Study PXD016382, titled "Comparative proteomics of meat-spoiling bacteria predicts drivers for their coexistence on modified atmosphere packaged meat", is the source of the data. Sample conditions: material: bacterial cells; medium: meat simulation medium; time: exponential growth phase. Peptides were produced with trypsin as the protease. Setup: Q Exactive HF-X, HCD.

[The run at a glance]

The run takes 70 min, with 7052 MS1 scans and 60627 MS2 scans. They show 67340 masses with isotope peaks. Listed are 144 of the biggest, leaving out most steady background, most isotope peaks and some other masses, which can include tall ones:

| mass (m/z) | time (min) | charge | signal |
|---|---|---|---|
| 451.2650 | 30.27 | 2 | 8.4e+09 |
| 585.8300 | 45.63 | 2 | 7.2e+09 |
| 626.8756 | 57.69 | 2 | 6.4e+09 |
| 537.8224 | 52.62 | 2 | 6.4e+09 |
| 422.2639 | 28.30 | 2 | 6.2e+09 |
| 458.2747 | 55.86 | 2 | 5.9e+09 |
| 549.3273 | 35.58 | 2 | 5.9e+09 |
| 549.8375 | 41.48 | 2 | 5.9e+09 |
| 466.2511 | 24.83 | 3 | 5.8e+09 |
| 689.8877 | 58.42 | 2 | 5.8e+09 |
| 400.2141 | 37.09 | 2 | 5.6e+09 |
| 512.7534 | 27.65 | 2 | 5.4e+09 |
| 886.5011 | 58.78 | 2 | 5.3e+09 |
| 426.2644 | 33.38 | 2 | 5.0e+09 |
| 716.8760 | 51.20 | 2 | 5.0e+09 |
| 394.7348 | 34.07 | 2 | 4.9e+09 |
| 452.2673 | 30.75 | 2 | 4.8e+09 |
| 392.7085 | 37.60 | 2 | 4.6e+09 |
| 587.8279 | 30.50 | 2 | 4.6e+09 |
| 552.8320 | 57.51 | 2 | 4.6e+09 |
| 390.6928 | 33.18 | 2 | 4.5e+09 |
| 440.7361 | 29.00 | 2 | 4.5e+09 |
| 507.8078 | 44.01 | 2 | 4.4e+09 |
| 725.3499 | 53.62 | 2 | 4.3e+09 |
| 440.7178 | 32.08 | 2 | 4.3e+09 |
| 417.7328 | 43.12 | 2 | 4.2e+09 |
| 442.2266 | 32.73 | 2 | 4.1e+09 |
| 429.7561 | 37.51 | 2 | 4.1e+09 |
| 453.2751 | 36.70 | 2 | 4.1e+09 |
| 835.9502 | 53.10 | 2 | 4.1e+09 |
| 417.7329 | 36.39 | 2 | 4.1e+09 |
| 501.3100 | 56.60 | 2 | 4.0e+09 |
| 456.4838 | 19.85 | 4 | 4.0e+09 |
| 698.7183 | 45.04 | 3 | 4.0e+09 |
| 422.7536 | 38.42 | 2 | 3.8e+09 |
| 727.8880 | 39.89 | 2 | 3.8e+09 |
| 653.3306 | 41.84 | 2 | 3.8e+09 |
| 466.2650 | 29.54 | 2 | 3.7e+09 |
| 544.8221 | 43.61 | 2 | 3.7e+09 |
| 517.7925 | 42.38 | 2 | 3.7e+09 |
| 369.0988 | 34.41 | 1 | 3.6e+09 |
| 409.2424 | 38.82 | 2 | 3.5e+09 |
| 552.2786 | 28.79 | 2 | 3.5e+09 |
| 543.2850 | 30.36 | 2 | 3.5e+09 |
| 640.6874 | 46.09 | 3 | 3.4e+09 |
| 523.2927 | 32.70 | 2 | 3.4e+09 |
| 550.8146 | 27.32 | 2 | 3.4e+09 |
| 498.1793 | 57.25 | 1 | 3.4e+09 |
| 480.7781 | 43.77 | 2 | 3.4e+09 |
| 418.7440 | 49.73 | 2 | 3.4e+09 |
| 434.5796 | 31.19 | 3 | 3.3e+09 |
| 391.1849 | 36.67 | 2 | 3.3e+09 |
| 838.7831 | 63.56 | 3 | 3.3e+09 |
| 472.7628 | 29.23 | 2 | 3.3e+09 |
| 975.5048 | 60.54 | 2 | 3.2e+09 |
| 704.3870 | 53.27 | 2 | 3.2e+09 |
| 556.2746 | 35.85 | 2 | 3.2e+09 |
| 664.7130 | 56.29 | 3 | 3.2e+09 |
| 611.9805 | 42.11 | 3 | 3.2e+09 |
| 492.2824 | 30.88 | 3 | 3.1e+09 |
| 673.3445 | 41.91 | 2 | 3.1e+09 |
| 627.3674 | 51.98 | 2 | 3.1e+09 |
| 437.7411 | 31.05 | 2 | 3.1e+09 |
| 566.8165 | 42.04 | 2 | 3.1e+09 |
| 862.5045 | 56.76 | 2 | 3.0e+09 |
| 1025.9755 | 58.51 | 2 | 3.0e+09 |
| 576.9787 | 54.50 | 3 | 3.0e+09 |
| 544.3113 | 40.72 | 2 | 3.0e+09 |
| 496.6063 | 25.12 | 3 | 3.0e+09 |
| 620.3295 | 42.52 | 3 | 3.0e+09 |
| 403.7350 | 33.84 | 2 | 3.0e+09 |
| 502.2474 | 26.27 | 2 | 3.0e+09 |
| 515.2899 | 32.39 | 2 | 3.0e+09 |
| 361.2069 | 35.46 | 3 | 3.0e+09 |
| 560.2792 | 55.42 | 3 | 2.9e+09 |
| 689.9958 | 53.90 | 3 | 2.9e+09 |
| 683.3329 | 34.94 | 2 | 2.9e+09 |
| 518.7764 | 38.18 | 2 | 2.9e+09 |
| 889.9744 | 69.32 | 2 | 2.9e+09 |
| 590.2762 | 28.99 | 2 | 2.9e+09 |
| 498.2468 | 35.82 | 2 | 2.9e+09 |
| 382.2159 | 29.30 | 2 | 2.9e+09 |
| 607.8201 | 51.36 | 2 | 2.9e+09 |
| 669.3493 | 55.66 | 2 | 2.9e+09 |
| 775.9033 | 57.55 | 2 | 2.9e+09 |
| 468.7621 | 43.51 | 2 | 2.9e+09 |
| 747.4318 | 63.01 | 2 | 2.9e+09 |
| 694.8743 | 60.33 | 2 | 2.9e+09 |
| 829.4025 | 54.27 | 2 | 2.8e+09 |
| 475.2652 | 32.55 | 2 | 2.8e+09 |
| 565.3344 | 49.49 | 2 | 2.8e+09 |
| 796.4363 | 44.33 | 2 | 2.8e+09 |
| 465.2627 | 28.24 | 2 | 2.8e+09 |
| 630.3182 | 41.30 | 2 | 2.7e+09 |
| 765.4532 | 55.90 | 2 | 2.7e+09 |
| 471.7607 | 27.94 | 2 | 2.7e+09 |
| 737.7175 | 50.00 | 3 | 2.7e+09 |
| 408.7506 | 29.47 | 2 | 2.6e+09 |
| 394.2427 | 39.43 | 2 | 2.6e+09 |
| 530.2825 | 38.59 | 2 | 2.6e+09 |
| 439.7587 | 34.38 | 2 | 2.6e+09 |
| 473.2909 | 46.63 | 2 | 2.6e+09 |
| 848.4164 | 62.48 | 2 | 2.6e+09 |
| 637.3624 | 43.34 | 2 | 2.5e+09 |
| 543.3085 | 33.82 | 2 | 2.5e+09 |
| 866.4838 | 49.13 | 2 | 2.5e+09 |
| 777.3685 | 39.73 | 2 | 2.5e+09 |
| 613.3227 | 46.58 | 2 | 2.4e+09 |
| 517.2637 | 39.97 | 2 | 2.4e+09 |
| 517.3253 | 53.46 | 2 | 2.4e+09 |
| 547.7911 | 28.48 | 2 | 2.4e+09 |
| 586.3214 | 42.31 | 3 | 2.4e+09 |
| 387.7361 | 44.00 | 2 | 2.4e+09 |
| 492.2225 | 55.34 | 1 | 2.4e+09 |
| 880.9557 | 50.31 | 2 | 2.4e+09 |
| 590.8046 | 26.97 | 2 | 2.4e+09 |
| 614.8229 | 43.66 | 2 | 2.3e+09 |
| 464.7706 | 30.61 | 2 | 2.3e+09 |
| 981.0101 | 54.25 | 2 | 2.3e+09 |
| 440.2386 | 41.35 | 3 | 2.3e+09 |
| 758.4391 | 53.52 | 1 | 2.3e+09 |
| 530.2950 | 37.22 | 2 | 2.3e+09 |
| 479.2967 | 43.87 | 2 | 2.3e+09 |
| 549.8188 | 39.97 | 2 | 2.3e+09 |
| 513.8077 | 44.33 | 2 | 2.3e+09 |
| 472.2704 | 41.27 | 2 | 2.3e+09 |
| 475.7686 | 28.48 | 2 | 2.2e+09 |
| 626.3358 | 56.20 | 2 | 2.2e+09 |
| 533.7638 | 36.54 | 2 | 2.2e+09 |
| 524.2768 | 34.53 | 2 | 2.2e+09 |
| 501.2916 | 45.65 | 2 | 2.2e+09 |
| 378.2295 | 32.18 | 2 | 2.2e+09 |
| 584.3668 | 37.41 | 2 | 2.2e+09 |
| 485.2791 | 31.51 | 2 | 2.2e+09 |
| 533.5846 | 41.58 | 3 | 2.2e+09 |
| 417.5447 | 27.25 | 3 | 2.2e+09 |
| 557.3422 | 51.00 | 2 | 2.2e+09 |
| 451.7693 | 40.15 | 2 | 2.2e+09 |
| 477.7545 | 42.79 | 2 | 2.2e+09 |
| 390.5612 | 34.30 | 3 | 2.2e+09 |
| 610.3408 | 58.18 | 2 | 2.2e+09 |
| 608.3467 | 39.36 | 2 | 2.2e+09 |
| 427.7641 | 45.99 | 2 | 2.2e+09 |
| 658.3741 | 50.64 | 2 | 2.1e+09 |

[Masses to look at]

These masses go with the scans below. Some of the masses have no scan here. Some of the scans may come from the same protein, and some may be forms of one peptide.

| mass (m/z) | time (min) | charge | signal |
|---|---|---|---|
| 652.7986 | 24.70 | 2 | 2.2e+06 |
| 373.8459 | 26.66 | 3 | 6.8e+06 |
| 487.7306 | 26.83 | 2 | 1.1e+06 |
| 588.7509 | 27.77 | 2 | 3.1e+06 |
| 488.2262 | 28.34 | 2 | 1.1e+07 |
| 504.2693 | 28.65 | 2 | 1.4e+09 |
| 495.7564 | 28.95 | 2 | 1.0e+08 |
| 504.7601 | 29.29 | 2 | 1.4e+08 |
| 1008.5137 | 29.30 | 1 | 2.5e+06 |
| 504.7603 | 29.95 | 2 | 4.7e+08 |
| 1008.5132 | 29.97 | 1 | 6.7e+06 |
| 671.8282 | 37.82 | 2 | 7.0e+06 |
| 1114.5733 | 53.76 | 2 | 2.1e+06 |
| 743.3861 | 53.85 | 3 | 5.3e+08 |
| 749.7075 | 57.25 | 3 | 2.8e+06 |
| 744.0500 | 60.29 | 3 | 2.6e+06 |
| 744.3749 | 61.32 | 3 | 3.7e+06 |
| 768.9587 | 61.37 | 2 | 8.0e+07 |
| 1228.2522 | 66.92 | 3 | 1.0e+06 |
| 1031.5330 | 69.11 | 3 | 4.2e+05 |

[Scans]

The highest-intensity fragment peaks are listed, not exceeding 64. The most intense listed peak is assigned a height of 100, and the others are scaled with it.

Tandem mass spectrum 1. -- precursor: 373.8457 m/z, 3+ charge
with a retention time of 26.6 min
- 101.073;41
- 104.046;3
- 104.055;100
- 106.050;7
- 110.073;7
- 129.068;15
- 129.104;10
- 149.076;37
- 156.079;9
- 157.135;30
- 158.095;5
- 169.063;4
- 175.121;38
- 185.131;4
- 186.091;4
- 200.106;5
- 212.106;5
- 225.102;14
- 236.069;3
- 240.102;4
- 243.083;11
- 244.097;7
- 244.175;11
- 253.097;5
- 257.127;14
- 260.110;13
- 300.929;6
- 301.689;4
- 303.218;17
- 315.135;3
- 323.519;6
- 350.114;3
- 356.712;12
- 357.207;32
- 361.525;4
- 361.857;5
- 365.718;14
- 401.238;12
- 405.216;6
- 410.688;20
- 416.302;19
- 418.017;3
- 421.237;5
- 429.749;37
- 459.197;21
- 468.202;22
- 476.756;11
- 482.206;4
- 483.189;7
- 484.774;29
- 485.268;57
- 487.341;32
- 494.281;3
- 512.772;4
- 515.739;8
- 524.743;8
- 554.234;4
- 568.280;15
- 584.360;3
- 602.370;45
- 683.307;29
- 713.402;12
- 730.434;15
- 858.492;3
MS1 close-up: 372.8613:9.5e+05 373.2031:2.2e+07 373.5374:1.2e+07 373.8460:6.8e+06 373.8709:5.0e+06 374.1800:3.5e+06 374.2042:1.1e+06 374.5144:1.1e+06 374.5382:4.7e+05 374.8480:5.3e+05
Marked peaks: y1 at 175.121, y3 2+ at 212.106, y6 2+ at 410.688, y7 2+ at 468.202, b2 at 185.131, y1-NH3 at 158.095, y7-H2O 2+ at 459.197, a2 at 157.135, Imm-M at 104.055
Best hit: LADSFYM(+15.99)TR
Certainty: 70%
Looks chimeric with: MQGAQDALKR/3 at m/z 373.20, with b2 at 260.110, y2 at 303.218, y3 at 416.302, y4 at 487.341, y5 at 602.370, y8 at 858.492

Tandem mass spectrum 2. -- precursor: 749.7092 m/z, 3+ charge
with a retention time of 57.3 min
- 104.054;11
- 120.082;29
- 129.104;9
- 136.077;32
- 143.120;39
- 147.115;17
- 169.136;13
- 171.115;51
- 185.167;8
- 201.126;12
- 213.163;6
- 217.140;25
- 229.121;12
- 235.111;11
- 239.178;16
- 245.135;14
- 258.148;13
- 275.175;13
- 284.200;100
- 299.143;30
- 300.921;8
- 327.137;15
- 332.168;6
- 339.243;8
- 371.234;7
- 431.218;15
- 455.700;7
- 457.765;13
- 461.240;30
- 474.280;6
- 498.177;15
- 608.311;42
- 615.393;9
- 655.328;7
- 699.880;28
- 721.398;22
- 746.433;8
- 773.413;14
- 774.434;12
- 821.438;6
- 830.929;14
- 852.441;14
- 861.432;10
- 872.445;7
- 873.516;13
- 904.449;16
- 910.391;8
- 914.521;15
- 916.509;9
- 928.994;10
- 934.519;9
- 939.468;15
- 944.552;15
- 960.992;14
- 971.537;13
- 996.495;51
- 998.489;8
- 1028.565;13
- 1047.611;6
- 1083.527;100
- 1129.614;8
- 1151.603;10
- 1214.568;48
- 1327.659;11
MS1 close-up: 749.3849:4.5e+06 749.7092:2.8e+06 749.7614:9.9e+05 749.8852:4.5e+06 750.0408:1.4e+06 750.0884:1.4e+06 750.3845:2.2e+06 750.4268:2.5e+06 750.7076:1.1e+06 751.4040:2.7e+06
Marked peaks: y7 at 861.432, y7 2+ at 431.218, y12 2+ at 699.880, y13 2+ at 773.413, y14 2+ at 830.929, y15 2+ at 904.449, y16 2+ at 960.992, b2 at 327.137, y15-CH4SO 2+ at 872.445, y16-CH4SO 2+ at 928.994, a2 at 299.143, Imm-M at 104.054, Imm-F at 120.082, Imm-Y at 136.077
Best hit: YYLM(+15.99)DFPVLLN(+0.98)GETENRR
Certainty: 85%

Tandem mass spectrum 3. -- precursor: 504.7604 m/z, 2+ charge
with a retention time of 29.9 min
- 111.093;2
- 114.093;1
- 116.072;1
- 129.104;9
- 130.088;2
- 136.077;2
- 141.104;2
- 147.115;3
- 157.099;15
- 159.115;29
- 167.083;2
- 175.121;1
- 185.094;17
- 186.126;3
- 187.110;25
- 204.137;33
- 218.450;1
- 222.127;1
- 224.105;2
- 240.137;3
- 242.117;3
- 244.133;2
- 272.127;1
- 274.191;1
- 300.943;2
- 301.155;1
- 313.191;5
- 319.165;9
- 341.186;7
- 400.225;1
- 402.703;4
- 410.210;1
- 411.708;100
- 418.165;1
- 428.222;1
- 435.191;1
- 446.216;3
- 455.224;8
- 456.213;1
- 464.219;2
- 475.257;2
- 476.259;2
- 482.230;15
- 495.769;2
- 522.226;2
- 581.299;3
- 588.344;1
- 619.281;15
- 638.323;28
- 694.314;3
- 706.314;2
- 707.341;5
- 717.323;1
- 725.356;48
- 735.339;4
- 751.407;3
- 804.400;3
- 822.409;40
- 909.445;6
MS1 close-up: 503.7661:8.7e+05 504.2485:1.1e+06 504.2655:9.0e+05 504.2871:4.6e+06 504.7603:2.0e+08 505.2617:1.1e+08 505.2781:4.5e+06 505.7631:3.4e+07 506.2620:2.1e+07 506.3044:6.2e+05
Marked peaks: y1 at 147.115, y2 at 204.137, y3 at 319.165, y4 at 482.230, y5 at 581.299, y6 at 638.323, y7 at 725.356, y8 at 822.409, y8 2+ at 411.708, y9 at 909.445, y9 2+ at 455.224, b2 at 187.110, b5 at 428.222, y1-H2O at 129.104, y1-NH3 at 130.088, y2-H2O at 186.126, y3-H2O at 301.155, y4-H2O at 464.219, y7-H2O at 707.341, y8-H2O at 804.400, y8-H2O 2+ at 402.703, y9-H2O 2+ at 446.216, b5-H2O at 410.210, a2 at 159.115, a5 at 400.225, internal GV at 157.099, internal SP-H2O at 167.083, internal SP at 185.094, internal PSG-H2O at 224.105, internal PSG at 242.117, internal SGV at 244.133, internal SPS at 272.127, internal PSGV at 341.186, internal GVYN(+0.98) at 435.191, internal PSGVYN(+0.98) at 619.281, Imm-Y at 136.077
Best hit: VSPSGVYN(+0.98)GK
Certainty: 99%

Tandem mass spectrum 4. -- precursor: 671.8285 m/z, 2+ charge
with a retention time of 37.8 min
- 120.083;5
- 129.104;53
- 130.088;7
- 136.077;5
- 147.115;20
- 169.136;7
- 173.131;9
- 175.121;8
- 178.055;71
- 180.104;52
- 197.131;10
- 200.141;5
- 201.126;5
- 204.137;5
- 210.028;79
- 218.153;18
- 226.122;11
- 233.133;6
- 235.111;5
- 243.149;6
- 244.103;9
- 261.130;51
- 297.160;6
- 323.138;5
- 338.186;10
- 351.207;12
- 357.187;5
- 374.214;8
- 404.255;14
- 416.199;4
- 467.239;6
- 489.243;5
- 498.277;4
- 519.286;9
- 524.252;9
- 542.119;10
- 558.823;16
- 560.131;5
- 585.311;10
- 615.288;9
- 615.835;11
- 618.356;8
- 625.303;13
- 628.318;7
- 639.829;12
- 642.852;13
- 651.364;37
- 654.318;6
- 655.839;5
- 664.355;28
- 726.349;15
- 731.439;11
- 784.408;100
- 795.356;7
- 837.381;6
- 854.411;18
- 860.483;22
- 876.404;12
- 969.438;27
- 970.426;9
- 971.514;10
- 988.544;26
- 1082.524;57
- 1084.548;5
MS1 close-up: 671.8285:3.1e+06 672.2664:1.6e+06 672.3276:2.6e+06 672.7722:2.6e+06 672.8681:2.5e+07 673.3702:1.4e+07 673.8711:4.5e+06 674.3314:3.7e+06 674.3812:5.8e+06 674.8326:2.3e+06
Marked peaks: y1 at 175.121, y2 at 338.186, y4 at 524.252, y5 at 625.303, y6 at 726.349, y7 at 854.411, y8 at 969.438, y9 at 1082.524, y10 2+ at 615.288, b2 at 261.130, b3 at 374.214, b4 at 489.243, y7-NH3 at 837.381, b2-CH4SO at 197.131, a2 at 233.133, precursor-CH4SO 2+ at 639.829, Imm-Y at 136.077
Best hit: IM(+15.99)LDQTTGEYR
Certainty: 99%

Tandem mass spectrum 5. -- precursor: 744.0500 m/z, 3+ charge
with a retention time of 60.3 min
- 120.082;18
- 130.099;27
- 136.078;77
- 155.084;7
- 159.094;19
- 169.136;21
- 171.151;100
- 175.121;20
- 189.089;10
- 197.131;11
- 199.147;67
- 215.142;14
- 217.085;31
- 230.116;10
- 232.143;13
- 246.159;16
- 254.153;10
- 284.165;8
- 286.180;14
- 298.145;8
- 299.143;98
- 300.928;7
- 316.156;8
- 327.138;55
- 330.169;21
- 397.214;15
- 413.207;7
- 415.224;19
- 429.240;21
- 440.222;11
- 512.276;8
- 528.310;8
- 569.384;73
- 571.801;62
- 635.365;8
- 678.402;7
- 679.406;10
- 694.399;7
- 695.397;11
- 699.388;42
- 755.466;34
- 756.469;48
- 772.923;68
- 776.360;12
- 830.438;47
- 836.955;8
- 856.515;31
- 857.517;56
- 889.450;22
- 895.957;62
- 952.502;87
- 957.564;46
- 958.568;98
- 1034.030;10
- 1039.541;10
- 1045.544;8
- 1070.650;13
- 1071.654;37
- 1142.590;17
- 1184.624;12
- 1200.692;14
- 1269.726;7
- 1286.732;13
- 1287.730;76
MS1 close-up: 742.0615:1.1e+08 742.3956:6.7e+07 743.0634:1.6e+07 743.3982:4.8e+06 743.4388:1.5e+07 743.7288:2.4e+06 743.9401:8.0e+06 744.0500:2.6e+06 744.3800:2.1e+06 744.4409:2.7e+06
Relative to scan 2, this peptide measures about 16.98 Da lighter. Shared peaks include scan 2's b2. Moved by the same mass, divided by the ion's charge: that scan's y15 2+ to 895.957, y16 2+ to 952.502.
Marked peaks: y1 at 175.121, y12 2+ at 699.388, y13 2+ at 772.923, y14 2+ at 830.438, y15 2+ at 895.957, y16 2+ at 952.502, y17 2+ at 1034.030, b2 at 327.138, b3 at 440.222, y10-NH3 at 1184.624, a2 at 299.143, Imm-F at 120.082, Imm-Y at 136.078
Best hit: YYLMDFPVLLNGETENRR
Certainty: 90%
Looks chimeric with: VVSELTTWPLLAR/2 at m/z 742.94, with b2 at 199.147, y2 at 246.159, b3 at 286.180, b4 at 415.224, b5 at 528.310, y5 at 569.384, y6 at 755.466, y7 at 856.515, y8 at 957.564, y9 at 1070.650, y11 at 1286.732

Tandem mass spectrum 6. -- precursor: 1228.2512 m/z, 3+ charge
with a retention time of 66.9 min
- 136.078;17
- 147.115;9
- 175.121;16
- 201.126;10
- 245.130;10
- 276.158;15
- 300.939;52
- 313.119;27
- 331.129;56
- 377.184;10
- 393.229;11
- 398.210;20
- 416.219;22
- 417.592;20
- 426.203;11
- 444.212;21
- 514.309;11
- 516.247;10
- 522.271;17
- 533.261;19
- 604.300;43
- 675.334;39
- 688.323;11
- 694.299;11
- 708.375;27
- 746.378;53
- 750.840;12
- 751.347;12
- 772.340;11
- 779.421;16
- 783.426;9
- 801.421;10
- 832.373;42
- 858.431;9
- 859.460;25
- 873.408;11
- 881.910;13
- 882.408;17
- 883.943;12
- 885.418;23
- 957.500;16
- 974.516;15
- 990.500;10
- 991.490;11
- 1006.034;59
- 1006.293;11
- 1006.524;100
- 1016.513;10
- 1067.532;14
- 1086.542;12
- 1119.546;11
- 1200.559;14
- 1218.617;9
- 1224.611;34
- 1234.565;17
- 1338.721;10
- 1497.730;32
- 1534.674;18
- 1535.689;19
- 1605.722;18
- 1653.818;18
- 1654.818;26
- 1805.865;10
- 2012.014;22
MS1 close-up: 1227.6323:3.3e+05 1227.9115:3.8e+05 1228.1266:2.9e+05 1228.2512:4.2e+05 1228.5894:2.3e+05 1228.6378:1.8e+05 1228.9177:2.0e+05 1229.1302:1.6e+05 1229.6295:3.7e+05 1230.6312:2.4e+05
Marked peaks: y1 at 147.115, y2 at 276.158, y4 at 533.261, y5 at 604.300, y6 at 675.334, y7 at 746.378, y8 at 859.460, y9 at 990.500, y10 at 1119.546, y11 at 1234.565, y14 at 1534.674, y15 at 1605.722, b6 at 772.340, b7 at 885.418, b10 at 1200.559, b13 2+ at 750.840, b14 2+ at 832.373, b15 2+ at 881.910, b9-H2O at 1067.532, internal NYV at 377.184, Imm-Y at 136.078, b13 2+ isotope at 751.347, b15 2+ isotope at 882.408, y14 isotope at 1535.689
Best hit: LYNHDEITVDGENYVISLADNADEMIAAAQEEK picked at isotope +2
Certainty: 99%

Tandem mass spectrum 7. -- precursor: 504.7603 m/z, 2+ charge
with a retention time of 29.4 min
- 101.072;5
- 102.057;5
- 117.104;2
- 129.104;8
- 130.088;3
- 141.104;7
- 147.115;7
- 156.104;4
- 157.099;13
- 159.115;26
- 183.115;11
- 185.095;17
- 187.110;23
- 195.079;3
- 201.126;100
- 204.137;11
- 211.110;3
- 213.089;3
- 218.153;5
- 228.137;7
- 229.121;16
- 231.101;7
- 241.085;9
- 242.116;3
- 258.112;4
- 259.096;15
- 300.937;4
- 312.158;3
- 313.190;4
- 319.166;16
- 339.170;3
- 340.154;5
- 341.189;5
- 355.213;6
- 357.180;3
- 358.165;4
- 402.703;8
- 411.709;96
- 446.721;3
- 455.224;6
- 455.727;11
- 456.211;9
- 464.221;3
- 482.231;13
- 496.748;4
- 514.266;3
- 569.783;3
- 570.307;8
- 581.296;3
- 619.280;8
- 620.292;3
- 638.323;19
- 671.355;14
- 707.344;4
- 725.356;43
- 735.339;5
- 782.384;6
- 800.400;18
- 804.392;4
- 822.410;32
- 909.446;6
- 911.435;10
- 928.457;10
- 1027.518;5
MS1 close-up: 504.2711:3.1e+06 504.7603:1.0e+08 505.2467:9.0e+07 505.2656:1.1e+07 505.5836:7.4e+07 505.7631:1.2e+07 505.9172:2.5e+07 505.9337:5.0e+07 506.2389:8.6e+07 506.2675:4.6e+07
Same precursor as scan 3. Shared peaks include scan 3's y4, y5, y6, y7, y8, y8 2+, y9 and y9 2+.
Marked peaks: y1 at 147.115, y2 at 204.137, y3 at 319.166, y4 at 482.231, y5 at 581.296, y6 at 638.323, y7 at 725.356, y8 at 822.410, y8 2+ at 411.709, y9 at 909.446, y9 2+ at 455.224, b2 at 187.110, y1-H2O at 129.104, y1-NH3 at 130.088, y4-H2O at 464.221, y7-H2O at 707.344, y8-H2O at 804.392, y8-H2O 2+ at 402.703, a2 at 159.115, internal GV at 157.099, internal SP at 185.095, internal PSG at 242.116, internal PSGV at 341.189, internal PSGVYN(+0.98) at 619.280
Best hit: VSPSGVYN(+0.98)GK
Certainty: 99%

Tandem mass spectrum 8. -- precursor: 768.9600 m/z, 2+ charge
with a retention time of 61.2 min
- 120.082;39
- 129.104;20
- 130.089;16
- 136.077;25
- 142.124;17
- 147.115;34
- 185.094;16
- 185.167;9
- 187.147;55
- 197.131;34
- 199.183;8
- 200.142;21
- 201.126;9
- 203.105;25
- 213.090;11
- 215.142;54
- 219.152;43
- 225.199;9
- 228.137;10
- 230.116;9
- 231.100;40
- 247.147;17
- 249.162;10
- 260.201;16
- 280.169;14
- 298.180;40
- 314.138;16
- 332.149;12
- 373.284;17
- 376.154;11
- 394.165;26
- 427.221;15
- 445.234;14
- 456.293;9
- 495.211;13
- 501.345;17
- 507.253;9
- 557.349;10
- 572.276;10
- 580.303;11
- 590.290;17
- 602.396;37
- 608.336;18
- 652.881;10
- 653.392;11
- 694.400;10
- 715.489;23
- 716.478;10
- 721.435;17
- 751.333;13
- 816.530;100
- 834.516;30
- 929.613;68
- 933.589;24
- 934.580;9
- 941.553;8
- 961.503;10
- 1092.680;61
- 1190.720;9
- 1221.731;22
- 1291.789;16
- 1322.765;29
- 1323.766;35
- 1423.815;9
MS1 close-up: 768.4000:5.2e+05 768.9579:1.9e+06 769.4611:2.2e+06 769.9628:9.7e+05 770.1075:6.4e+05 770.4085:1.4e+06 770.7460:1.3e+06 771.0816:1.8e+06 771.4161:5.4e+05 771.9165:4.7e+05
Marked peaks: y1 at 147.115, y2 at 260.201, y3 at 373.284, y4 at 501.345, y5 at 602.396, y6 at 715.489, y7 at 816.530, y8 at 929.613, y9 at 1092.680, y10 at 1221.731, y11 at 1322.765, y12 at 1423.815, b2 at 215.142, b4 at 445.234, y1-H2O at 129.104, y1-NH3 at 130.089, y11-H2O 2+ at 652.881, b2-H2O at 197.131, b3-H2O at 298.180, b4-H2O at 427.221, b5-H2O at 590.290, a2 at 187.147, internal TT-H2O at 185.094, internal TT at 203.105, internal TE-H2O at 213.090, internal TQ at 230.116, internal TE at 231.100, internal TTE-H2O at 314.138, internal TTE at 332.149, internal TEY-H2O at 376.154, internal TEY at 394.165, internal TTEY at 495.211, internal TEYI at 507.253, Imm-Y at 136.077, y11 isotope at 1323.766
Best hit: ITTEYITLTQLLK
Certainty: 99%

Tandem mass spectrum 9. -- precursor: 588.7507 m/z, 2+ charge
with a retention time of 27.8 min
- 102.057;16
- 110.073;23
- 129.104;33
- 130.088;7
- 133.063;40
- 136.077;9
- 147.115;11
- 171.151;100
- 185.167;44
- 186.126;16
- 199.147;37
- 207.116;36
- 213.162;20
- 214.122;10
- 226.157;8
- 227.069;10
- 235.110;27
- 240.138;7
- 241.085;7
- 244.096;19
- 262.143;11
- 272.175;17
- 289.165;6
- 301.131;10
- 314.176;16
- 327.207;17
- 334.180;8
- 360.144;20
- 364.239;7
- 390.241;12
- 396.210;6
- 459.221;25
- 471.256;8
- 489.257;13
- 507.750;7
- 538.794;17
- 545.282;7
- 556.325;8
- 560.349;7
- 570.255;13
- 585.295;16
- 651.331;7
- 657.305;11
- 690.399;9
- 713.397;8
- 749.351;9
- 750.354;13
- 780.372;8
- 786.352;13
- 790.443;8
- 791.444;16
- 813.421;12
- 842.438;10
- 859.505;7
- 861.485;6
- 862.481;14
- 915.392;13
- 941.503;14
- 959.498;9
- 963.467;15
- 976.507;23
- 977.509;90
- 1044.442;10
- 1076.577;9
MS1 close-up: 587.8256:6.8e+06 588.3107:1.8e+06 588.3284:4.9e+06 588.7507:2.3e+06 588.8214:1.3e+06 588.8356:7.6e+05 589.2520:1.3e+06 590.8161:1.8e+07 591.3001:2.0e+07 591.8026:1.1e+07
Marked peaks: y1 at 133.063, b2 at 301.131, b5 at 657.305, b6 at 786.352, b7 at 915.392, b8 at 1044.442, y2-H2O at 244.096, b3-H2O at 396.210, Imm-E at 102.057, Imm-H at 110.073, Imm-Y at 136.077
Best hit: HYLNEEEEN
Certainty: 90%
Looks chimeric with: VVDATEAVKDK/2 at m/z 587.83, with y1 at 147.115, b2 at 199.147, y2 at 262.143, b3 at 314.176, y3 at 390.241, y5 at 560.349, y7 at 790.443, y9 at 976.507

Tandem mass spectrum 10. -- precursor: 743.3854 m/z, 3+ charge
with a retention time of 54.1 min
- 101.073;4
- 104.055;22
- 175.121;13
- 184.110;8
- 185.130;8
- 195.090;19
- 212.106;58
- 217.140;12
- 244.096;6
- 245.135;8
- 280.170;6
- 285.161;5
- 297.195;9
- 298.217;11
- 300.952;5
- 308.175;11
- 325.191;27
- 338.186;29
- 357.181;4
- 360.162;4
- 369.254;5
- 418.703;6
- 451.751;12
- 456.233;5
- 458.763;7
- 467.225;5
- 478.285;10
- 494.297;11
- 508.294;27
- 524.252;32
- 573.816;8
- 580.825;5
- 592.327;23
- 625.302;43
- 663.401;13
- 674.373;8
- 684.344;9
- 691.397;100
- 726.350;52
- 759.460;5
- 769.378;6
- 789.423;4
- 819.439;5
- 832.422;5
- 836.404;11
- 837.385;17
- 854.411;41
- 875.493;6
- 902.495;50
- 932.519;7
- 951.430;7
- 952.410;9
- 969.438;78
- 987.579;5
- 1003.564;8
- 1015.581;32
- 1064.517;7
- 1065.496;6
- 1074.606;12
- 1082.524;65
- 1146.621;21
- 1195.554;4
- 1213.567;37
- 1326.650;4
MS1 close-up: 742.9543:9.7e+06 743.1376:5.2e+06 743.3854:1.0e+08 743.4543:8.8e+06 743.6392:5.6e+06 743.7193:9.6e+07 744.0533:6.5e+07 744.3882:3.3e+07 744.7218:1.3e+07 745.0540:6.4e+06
Relative to scan 4, this peptide measures about 885.49 Da heavier. Shared peaks include scan 4's y1, y2, y4, y5, y6, y7, y8 and y9. Moved by the same mass: scan 4's b2 to 1146.621 (b11 here).
Marked peaks: y1 at 175.121, y2 at 338.186, y4 at 524.252, y5 at 625.302, y6 at 726.350, y7 at 854.411, y8 at 969.438, y9 at 1082.524, y10 at 1213.567, y11 at 1326.650, y13 2+ at 769.378, b2 at 195.090, b3 at 308.175, b5 at 478.285, b6 at 592.327, b7 at 691.397, b9 at 902.495, b9 2+ at 451.751, b10 at 1015.581, b10 2+ at 508.294, b11 at 1146.621, b11 2+ at 573.816, y7-H2O at 836.404, y7-NH3 at 837.385, y7-H2O 2+ at 418.703, y8-H2O at 951.430, y8-NH3 at 952.410, y9-H2O at 1064.517, y9-NH3 at 1065.496, y10-H2O at 1195.554, b7-NH3 at 674.373, a7 at 663.401, a10 at 987.579, internal PN-CO at 184.110, internal PN at 212.106, internal IM-CO at 217.140, internal DQ at 244.096, internal IM at 245.135, internal GLN at 285.161, internal PNI at 325.191, internal LDQ at 357.181, internal MLD at 360.162, internal PNIM at 456.233, internal PNIMLD at 684.344, Imm-Q at 101.073, Imm-M at 104.055
Best hit: GHIGLNVPNIMLDQTTGEYR
Certainty: 99%

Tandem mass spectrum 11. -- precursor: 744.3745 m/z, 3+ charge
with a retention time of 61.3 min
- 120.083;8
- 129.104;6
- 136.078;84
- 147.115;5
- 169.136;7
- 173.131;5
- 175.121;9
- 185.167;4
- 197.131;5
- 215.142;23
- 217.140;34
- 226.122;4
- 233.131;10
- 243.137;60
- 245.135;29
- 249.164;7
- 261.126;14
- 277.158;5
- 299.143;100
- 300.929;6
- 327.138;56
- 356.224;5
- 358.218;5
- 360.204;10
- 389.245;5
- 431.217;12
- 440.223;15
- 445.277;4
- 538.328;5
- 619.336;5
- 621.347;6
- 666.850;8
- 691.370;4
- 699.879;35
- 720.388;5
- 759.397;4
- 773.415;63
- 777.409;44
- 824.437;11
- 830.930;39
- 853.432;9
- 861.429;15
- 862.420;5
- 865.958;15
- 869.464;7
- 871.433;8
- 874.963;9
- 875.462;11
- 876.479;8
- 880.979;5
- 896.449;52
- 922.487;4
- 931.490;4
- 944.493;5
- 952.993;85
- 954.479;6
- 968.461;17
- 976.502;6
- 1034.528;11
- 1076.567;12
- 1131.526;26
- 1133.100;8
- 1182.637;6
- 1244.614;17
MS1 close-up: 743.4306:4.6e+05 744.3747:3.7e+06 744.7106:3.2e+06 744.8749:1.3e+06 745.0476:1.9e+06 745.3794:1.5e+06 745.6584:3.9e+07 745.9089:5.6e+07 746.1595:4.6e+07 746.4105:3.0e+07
Compared with scan 5, the neutral mass is about 0.97 Da heavier. Shared peaks include that scan's b2, b3 and y1. Shifted by that mass, divided by the ion's charge: that scan's y12 2+ to 699.879, y13 2+ to 773.415, y14 2+ to 830.930, y15 2+ to 896.449, y16 2+ to 952.993.
Marked peaks: y1 at 175.121, y7 at 861.429, y7 2+ at 431.217, y12 2+ at 699.879, y13 2+ at 773.415, y14 2+ at 830.930, y15 2+ at 896.449, y16 2+ at 952.993, y17 2+ at 1034.528, b2 at 327.138, b3 at 440.223, y12-NH3 2+ at 691.370, a2 at 299.143, internal PV-CO at 169.136, internal PV at 197.131, internal LM-CO at 217.140, internal LM at 245.135, internal YL-CO at 249.164, internal YL at 277.158, internal PVLLN(+0.98) at 538.328, Imm-F at 120.083, Imm-Y at 136.078
Best hit: YYLMDFPVLLN(+0.98)GETENRR
Certainty: 85%

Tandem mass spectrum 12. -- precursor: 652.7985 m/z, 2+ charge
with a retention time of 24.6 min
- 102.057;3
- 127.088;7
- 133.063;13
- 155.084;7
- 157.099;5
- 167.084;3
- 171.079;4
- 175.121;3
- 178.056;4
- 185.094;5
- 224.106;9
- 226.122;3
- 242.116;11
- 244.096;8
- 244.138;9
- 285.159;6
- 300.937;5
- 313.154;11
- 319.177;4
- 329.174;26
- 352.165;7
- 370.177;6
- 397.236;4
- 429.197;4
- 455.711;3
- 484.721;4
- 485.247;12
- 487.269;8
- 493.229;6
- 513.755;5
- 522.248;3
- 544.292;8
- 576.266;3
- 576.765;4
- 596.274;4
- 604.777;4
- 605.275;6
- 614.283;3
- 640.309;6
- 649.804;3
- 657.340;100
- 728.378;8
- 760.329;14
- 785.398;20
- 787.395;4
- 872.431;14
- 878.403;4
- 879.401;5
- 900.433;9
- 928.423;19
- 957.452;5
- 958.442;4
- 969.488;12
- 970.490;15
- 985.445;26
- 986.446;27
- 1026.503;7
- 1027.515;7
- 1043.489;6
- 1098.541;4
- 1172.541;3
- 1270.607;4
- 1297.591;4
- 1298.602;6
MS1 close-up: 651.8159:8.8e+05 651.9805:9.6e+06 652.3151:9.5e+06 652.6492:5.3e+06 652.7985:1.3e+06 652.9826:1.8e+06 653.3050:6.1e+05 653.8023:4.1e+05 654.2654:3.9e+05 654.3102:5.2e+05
Against scan 9, this peptide measures about 128.10 Da heavier. Recurring here: scan 9's y1. Shifted by that mass: scan 9's b5 to 785.398 (b6 here), b7 to 1043.489 (b8 here), b8 to 1172.541 (b9 here).
Marked peaks: y1 at 133.063, b6 at 785.398, b8 at 1043.489, b8 2+ at 522.248, b9 at 1172.541, y2-H2O at 244.096, Imm-E at 102.057
Best hit: KHYLNEEEEN
Certainty: 90%

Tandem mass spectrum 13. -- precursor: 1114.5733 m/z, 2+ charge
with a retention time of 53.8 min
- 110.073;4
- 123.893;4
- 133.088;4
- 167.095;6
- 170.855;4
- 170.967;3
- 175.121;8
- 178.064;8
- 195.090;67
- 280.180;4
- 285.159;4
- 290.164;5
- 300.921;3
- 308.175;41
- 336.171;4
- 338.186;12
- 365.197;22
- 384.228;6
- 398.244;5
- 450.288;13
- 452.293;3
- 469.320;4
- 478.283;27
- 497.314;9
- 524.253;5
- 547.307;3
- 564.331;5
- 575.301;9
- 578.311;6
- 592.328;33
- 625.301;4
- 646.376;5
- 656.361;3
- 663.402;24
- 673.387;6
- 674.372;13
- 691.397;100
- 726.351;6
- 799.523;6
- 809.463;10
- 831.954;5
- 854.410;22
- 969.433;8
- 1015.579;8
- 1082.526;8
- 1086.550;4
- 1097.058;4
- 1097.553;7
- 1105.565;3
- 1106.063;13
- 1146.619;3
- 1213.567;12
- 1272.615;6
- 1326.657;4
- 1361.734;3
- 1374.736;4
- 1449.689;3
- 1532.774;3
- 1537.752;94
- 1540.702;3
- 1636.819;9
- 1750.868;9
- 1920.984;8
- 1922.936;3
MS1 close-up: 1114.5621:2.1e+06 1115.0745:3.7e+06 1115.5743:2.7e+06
The same neutral mass as scan 10, at another charge and at about the same time. The peaks in common include that scan's y4, y5, y6, y7, y8, y9, y10 and y11.
Marked peaks: y1 at 175.121, y2 at 338.186, y4 at 524.253, y5 at 625.301, y6 at 726.351, y7 at 854.410, y8 at 969.433, y9 at 1082.526, y10 at 1213.567, y11 at 1326.657, y13 at 1537.752, y14 at 1636.819, y15 at 1750.868, y17 at 1920.984, b2 at 195.090, b3 at 308.175, b4 at 365.197, b5 at 478.283, b6 at 592.328, b7 at 691.397, b10 at 1015.579, b11 at 1146.619, b13 at 1374.736, b3-H2O at 290.164, b6-NH3 at 575.301, b7-H2O at 673.387, b7-NH3 at 674.372, a2 at 167.095, a3 at 280.180, a5 at 450.288, a6 at 564.331, a7 at 663.402, precursor-H2O 2+ at 1105.565, precursor-NH3 2+ at 1106.063, internal GLN at 285.159, internal GLNV at 384.228, internal IGLN at 398.244, Imm-H at 110.073
Best hit: GHIGLNVPNIMLDQTTGEYR
Certainty: 99%

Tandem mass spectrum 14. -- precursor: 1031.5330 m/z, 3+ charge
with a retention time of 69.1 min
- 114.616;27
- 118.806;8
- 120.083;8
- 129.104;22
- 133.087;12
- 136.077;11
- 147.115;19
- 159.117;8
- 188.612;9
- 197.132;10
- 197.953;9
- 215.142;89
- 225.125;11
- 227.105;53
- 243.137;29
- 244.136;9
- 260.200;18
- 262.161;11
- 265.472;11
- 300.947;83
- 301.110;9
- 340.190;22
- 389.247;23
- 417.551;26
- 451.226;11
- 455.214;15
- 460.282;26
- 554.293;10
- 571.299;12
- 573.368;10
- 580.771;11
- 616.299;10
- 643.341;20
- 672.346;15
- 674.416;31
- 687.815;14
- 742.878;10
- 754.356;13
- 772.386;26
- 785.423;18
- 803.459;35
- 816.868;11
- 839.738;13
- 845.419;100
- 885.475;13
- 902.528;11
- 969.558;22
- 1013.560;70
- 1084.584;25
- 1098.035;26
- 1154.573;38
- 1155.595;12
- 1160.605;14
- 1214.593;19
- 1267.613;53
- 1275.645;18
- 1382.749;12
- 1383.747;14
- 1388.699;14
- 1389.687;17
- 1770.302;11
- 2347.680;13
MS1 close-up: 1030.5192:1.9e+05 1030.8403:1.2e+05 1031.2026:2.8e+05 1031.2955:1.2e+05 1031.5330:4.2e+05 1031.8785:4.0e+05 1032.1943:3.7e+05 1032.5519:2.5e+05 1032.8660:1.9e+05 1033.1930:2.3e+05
Marked peaks: -
Best hit: none found

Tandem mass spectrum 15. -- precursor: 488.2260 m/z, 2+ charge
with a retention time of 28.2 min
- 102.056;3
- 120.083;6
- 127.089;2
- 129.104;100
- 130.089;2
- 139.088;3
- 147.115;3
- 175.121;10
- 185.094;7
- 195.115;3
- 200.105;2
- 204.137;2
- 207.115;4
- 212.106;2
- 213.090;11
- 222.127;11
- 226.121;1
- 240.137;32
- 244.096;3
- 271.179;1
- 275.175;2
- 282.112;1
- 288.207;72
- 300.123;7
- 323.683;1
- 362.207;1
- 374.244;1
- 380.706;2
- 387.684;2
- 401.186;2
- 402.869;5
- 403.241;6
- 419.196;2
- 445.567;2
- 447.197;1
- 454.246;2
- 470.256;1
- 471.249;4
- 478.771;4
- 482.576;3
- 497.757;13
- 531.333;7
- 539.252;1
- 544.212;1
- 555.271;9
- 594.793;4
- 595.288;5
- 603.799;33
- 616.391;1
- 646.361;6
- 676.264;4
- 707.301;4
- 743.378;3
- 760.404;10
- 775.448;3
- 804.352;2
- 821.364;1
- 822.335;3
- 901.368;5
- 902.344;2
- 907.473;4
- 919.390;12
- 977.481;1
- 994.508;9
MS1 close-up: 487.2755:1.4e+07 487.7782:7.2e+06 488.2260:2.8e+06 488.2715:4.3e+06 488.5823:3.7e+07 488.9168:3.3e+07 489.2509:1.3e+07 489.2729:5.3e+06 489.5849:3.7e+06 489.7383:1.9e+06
Marked peaks: -
Best hit: no peptide assigned

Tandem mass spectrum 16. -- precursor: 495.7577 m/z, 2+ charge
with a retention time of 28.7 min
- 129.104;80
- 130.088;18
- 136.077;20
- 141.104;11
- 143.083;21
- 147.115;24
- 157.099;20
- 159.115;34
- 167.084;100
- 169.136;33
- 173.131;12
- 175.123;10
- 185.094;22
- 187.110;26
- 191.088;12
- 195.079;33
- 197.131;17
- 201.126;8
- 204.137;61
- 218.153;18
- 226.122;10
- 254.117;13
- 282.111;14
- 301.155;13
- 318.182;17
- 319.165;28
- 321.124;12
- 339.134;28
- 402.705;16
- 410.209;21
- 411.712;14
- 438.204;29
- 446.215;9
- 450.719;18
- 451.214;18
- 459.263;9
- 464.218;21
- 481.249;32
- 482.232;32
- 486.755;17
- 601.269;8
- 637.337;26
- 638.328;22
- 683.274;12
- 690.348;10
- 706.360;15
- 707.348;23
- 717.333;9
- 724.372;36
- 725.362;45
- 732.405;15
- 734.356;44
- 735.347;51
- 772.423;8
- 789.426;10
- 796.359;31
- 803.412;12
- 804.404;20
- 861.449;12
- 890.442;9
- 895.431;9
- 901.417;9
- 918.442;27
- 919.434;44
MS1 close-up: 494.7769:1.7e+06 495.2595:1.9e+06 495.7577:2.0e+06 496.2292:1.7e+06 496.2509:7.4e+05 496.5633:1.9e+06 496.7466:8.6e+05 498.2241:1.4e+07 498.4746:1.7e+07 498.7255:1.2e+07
Marked peaks: -
Best hit: unidentified

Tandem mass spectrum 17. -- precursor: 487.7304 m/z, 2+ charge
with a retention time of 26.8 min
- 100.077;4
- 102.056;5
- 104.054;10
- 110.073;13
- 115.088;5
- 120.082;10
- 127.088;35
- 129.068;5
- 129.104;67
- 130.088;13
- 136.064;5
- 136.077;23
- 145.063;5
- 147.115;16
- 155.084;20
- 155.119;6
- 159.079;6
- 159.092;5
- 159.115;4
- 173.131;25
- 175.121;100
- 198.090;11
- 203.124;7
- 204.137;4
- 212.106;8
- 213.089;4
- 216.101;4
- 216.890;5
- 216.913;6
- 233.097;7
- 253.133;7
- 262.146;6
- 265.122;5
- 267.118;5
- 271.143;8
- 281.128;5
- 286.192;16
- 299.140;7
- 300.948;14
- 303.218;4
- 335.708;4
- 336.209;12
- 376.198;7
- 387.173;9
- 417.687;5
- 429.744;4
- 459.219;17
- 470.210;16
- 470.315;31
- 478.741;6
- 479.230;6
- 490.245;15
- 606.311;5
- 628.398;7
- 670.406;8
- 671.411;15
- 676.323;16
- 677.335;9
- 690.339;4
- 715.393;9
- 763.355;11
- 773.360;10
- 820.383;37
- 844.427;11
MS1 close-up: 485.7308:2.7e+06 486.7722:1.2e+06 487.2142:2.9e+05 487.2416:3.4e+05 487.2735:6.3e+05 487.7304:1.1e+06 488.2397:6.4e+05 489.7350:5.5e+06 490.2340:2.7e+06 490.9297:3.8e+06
Marked peaks: y1 at 175.121, y3 at 376.198, y4 at 490.245, y5 at 676.323, y6 at 763.355, y7 at 820.383, y8 2+ at 459.219, b2 at 155.084, b3 at 212.106, b4 at 299.140, b4-H2O at 281.128, a2 at 127.088, a4 at 271.143, Imm-W at 159.092
Best hit: GPGSWNSNR
Certainty: 99%

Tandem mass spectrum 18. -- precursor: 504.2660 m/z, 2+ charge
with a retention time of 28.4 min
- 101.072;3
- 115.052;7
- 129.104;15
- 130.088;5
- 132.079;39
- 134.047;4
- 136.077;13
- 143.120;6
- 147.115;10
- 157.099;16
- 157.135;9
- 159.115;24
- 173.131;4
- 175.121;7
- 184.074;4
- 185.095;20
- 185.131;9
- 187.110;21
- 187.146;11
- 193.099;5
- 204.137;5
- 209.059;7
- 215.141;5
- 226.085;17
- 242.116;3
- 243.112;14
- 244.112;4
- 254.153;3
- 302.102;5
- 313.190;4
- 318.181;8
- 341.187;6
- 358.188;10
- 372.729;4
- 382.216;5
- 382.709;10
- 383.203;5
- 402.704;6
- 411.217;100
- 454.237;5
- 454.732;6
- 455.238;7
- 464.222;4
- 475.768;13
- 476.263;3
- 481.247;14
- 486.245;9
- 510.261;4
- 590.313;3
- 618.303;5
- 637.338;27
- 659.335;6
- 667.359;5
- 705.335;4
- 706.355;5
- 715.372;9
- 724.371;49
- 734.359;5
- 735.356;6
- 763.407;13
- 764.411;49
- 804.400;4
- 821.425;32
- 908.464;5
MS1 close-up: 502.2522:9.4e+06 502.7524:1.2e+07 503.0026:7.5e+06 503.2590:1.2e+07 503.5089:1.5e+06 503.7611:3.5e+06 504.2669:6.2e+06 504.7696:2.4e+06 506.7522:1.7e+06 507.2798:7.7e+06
Relative to scan 7, the neutral mass is about 0.99 Da lighter. Recurring here: that scan's b2, y1 and y2. Moved by the same mass: scan 7's y3 to 318.181, y4 to 481.247, y6 to 637.338, y7 to 724.371, y8 to 821.425.
Marked peaks: y1 at 147.115, y2 at 204.137, y3 at 318.181, y4 at 481.247, y6 at 637.338, y7 at 724.371, y8 at 821.425, y8 2+ at 411.217, y9 at 908.464, y9 2+ at 454.732, b2 at 187.110, b8 at 804.400, y1-H2O at 129.104, y1-NH3 at 130.088, y4-NH3 at 464.222, y7-H2O at 706.355, y8-NH3 2+ at 402.704, a2 at 159.115, internal GV at 157.099, internal SP at 185.095, internal PSG at 242.116, internal PSGV at 341.187, Imm-Y at 136.077, y9 2+ isotope at 455.238
Best hit: VSPSGVYNGK
Certainty: 99%

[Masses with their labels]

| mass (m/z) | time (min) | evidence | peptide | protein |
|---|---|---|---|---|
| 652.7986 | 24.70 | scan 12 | KHYLNEEEEN | Uncharacterized protein (A0AB35G092) |
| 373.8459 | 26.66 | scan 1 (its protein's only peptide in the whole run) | LADSFYM(+15.99)TR (uncertain) | MarR family transcriptional regulator (A0AAW9JRL5), if the peptide is right (rests on one peptide) |
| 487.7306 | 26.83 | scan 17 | GPGSWNSNR | yaaA |
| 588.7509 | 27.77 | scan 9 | HYLNEEEEN | Uncharacterized protein (A0AB35G092) |
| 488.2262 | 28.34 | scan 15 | unknown | - |
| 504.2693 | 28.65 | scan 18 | VSPSGVYNGK | rpmF |
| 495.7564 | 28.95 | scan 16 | unknown | - |
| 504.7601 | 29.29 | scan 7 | VSPSGVYN(+0.98)GK | rpmF |
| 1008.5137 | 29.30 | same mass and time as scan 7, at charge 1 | VSPSGVYN(+0.98)GK | rpmF |
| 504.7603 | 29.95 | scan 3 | VSPSGVYN(+0.98)GK | rpmF |
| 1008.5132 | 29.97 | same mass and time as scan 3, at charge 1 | VSPSGVYN(+0.98)GK | rpmF |
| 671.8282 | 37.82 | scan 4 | IM(+15.99)LDQTTGEYR | rpmF |
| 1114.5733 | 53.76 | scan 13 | GHIGLNVPNIMLDQTTGEYR | rpmF |
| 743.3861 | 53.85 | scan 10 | GHIGLNVPNIMLDQTTGEYR | rpmF |
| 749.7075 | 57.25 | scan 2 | YYLM(+15.99)DFPVLLN(+0.98)GETENRR | yaaA |
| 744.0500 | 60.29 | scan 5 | YYLMDFPVLLNGETENRR | yaaA |
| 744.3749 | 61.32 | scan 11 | YYLMDFPVLLN(+0.98)GETENRR | yaaA |
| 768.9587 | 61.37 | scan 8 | ITTEYITLTQLLK | yaaA |
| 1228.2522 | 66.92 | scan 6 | LYNHDEITVDGENYVISLADNADEMIAAAQEEK picked at isotope +2 | yaaA |
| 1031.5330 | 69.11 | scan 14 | unknown | - |

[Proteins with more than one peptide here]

- Scans 2, 5, 6, 8, 11 and 17: 4 peptides of S4 domain-containing protein YaaA (yaaA, A0AB35FYX7). These scans cover residues 7-19, 32-49, 53-85 and 145-153 of its 153 residues.
- Scans 3, 4, 7, 10, 13 and 18: 3 peptides of Large ribosomal subunit protein bL32 (rpmF, A0AB35FXS0). These scans cover residues 18-37 and 42-51 of its 57 residues.
- Scans 9 and 12: 2 peptides of Uncharacterized protein (KII88_07070, A0AB35G092). These scans cover residues 59-68 of its 68 residues.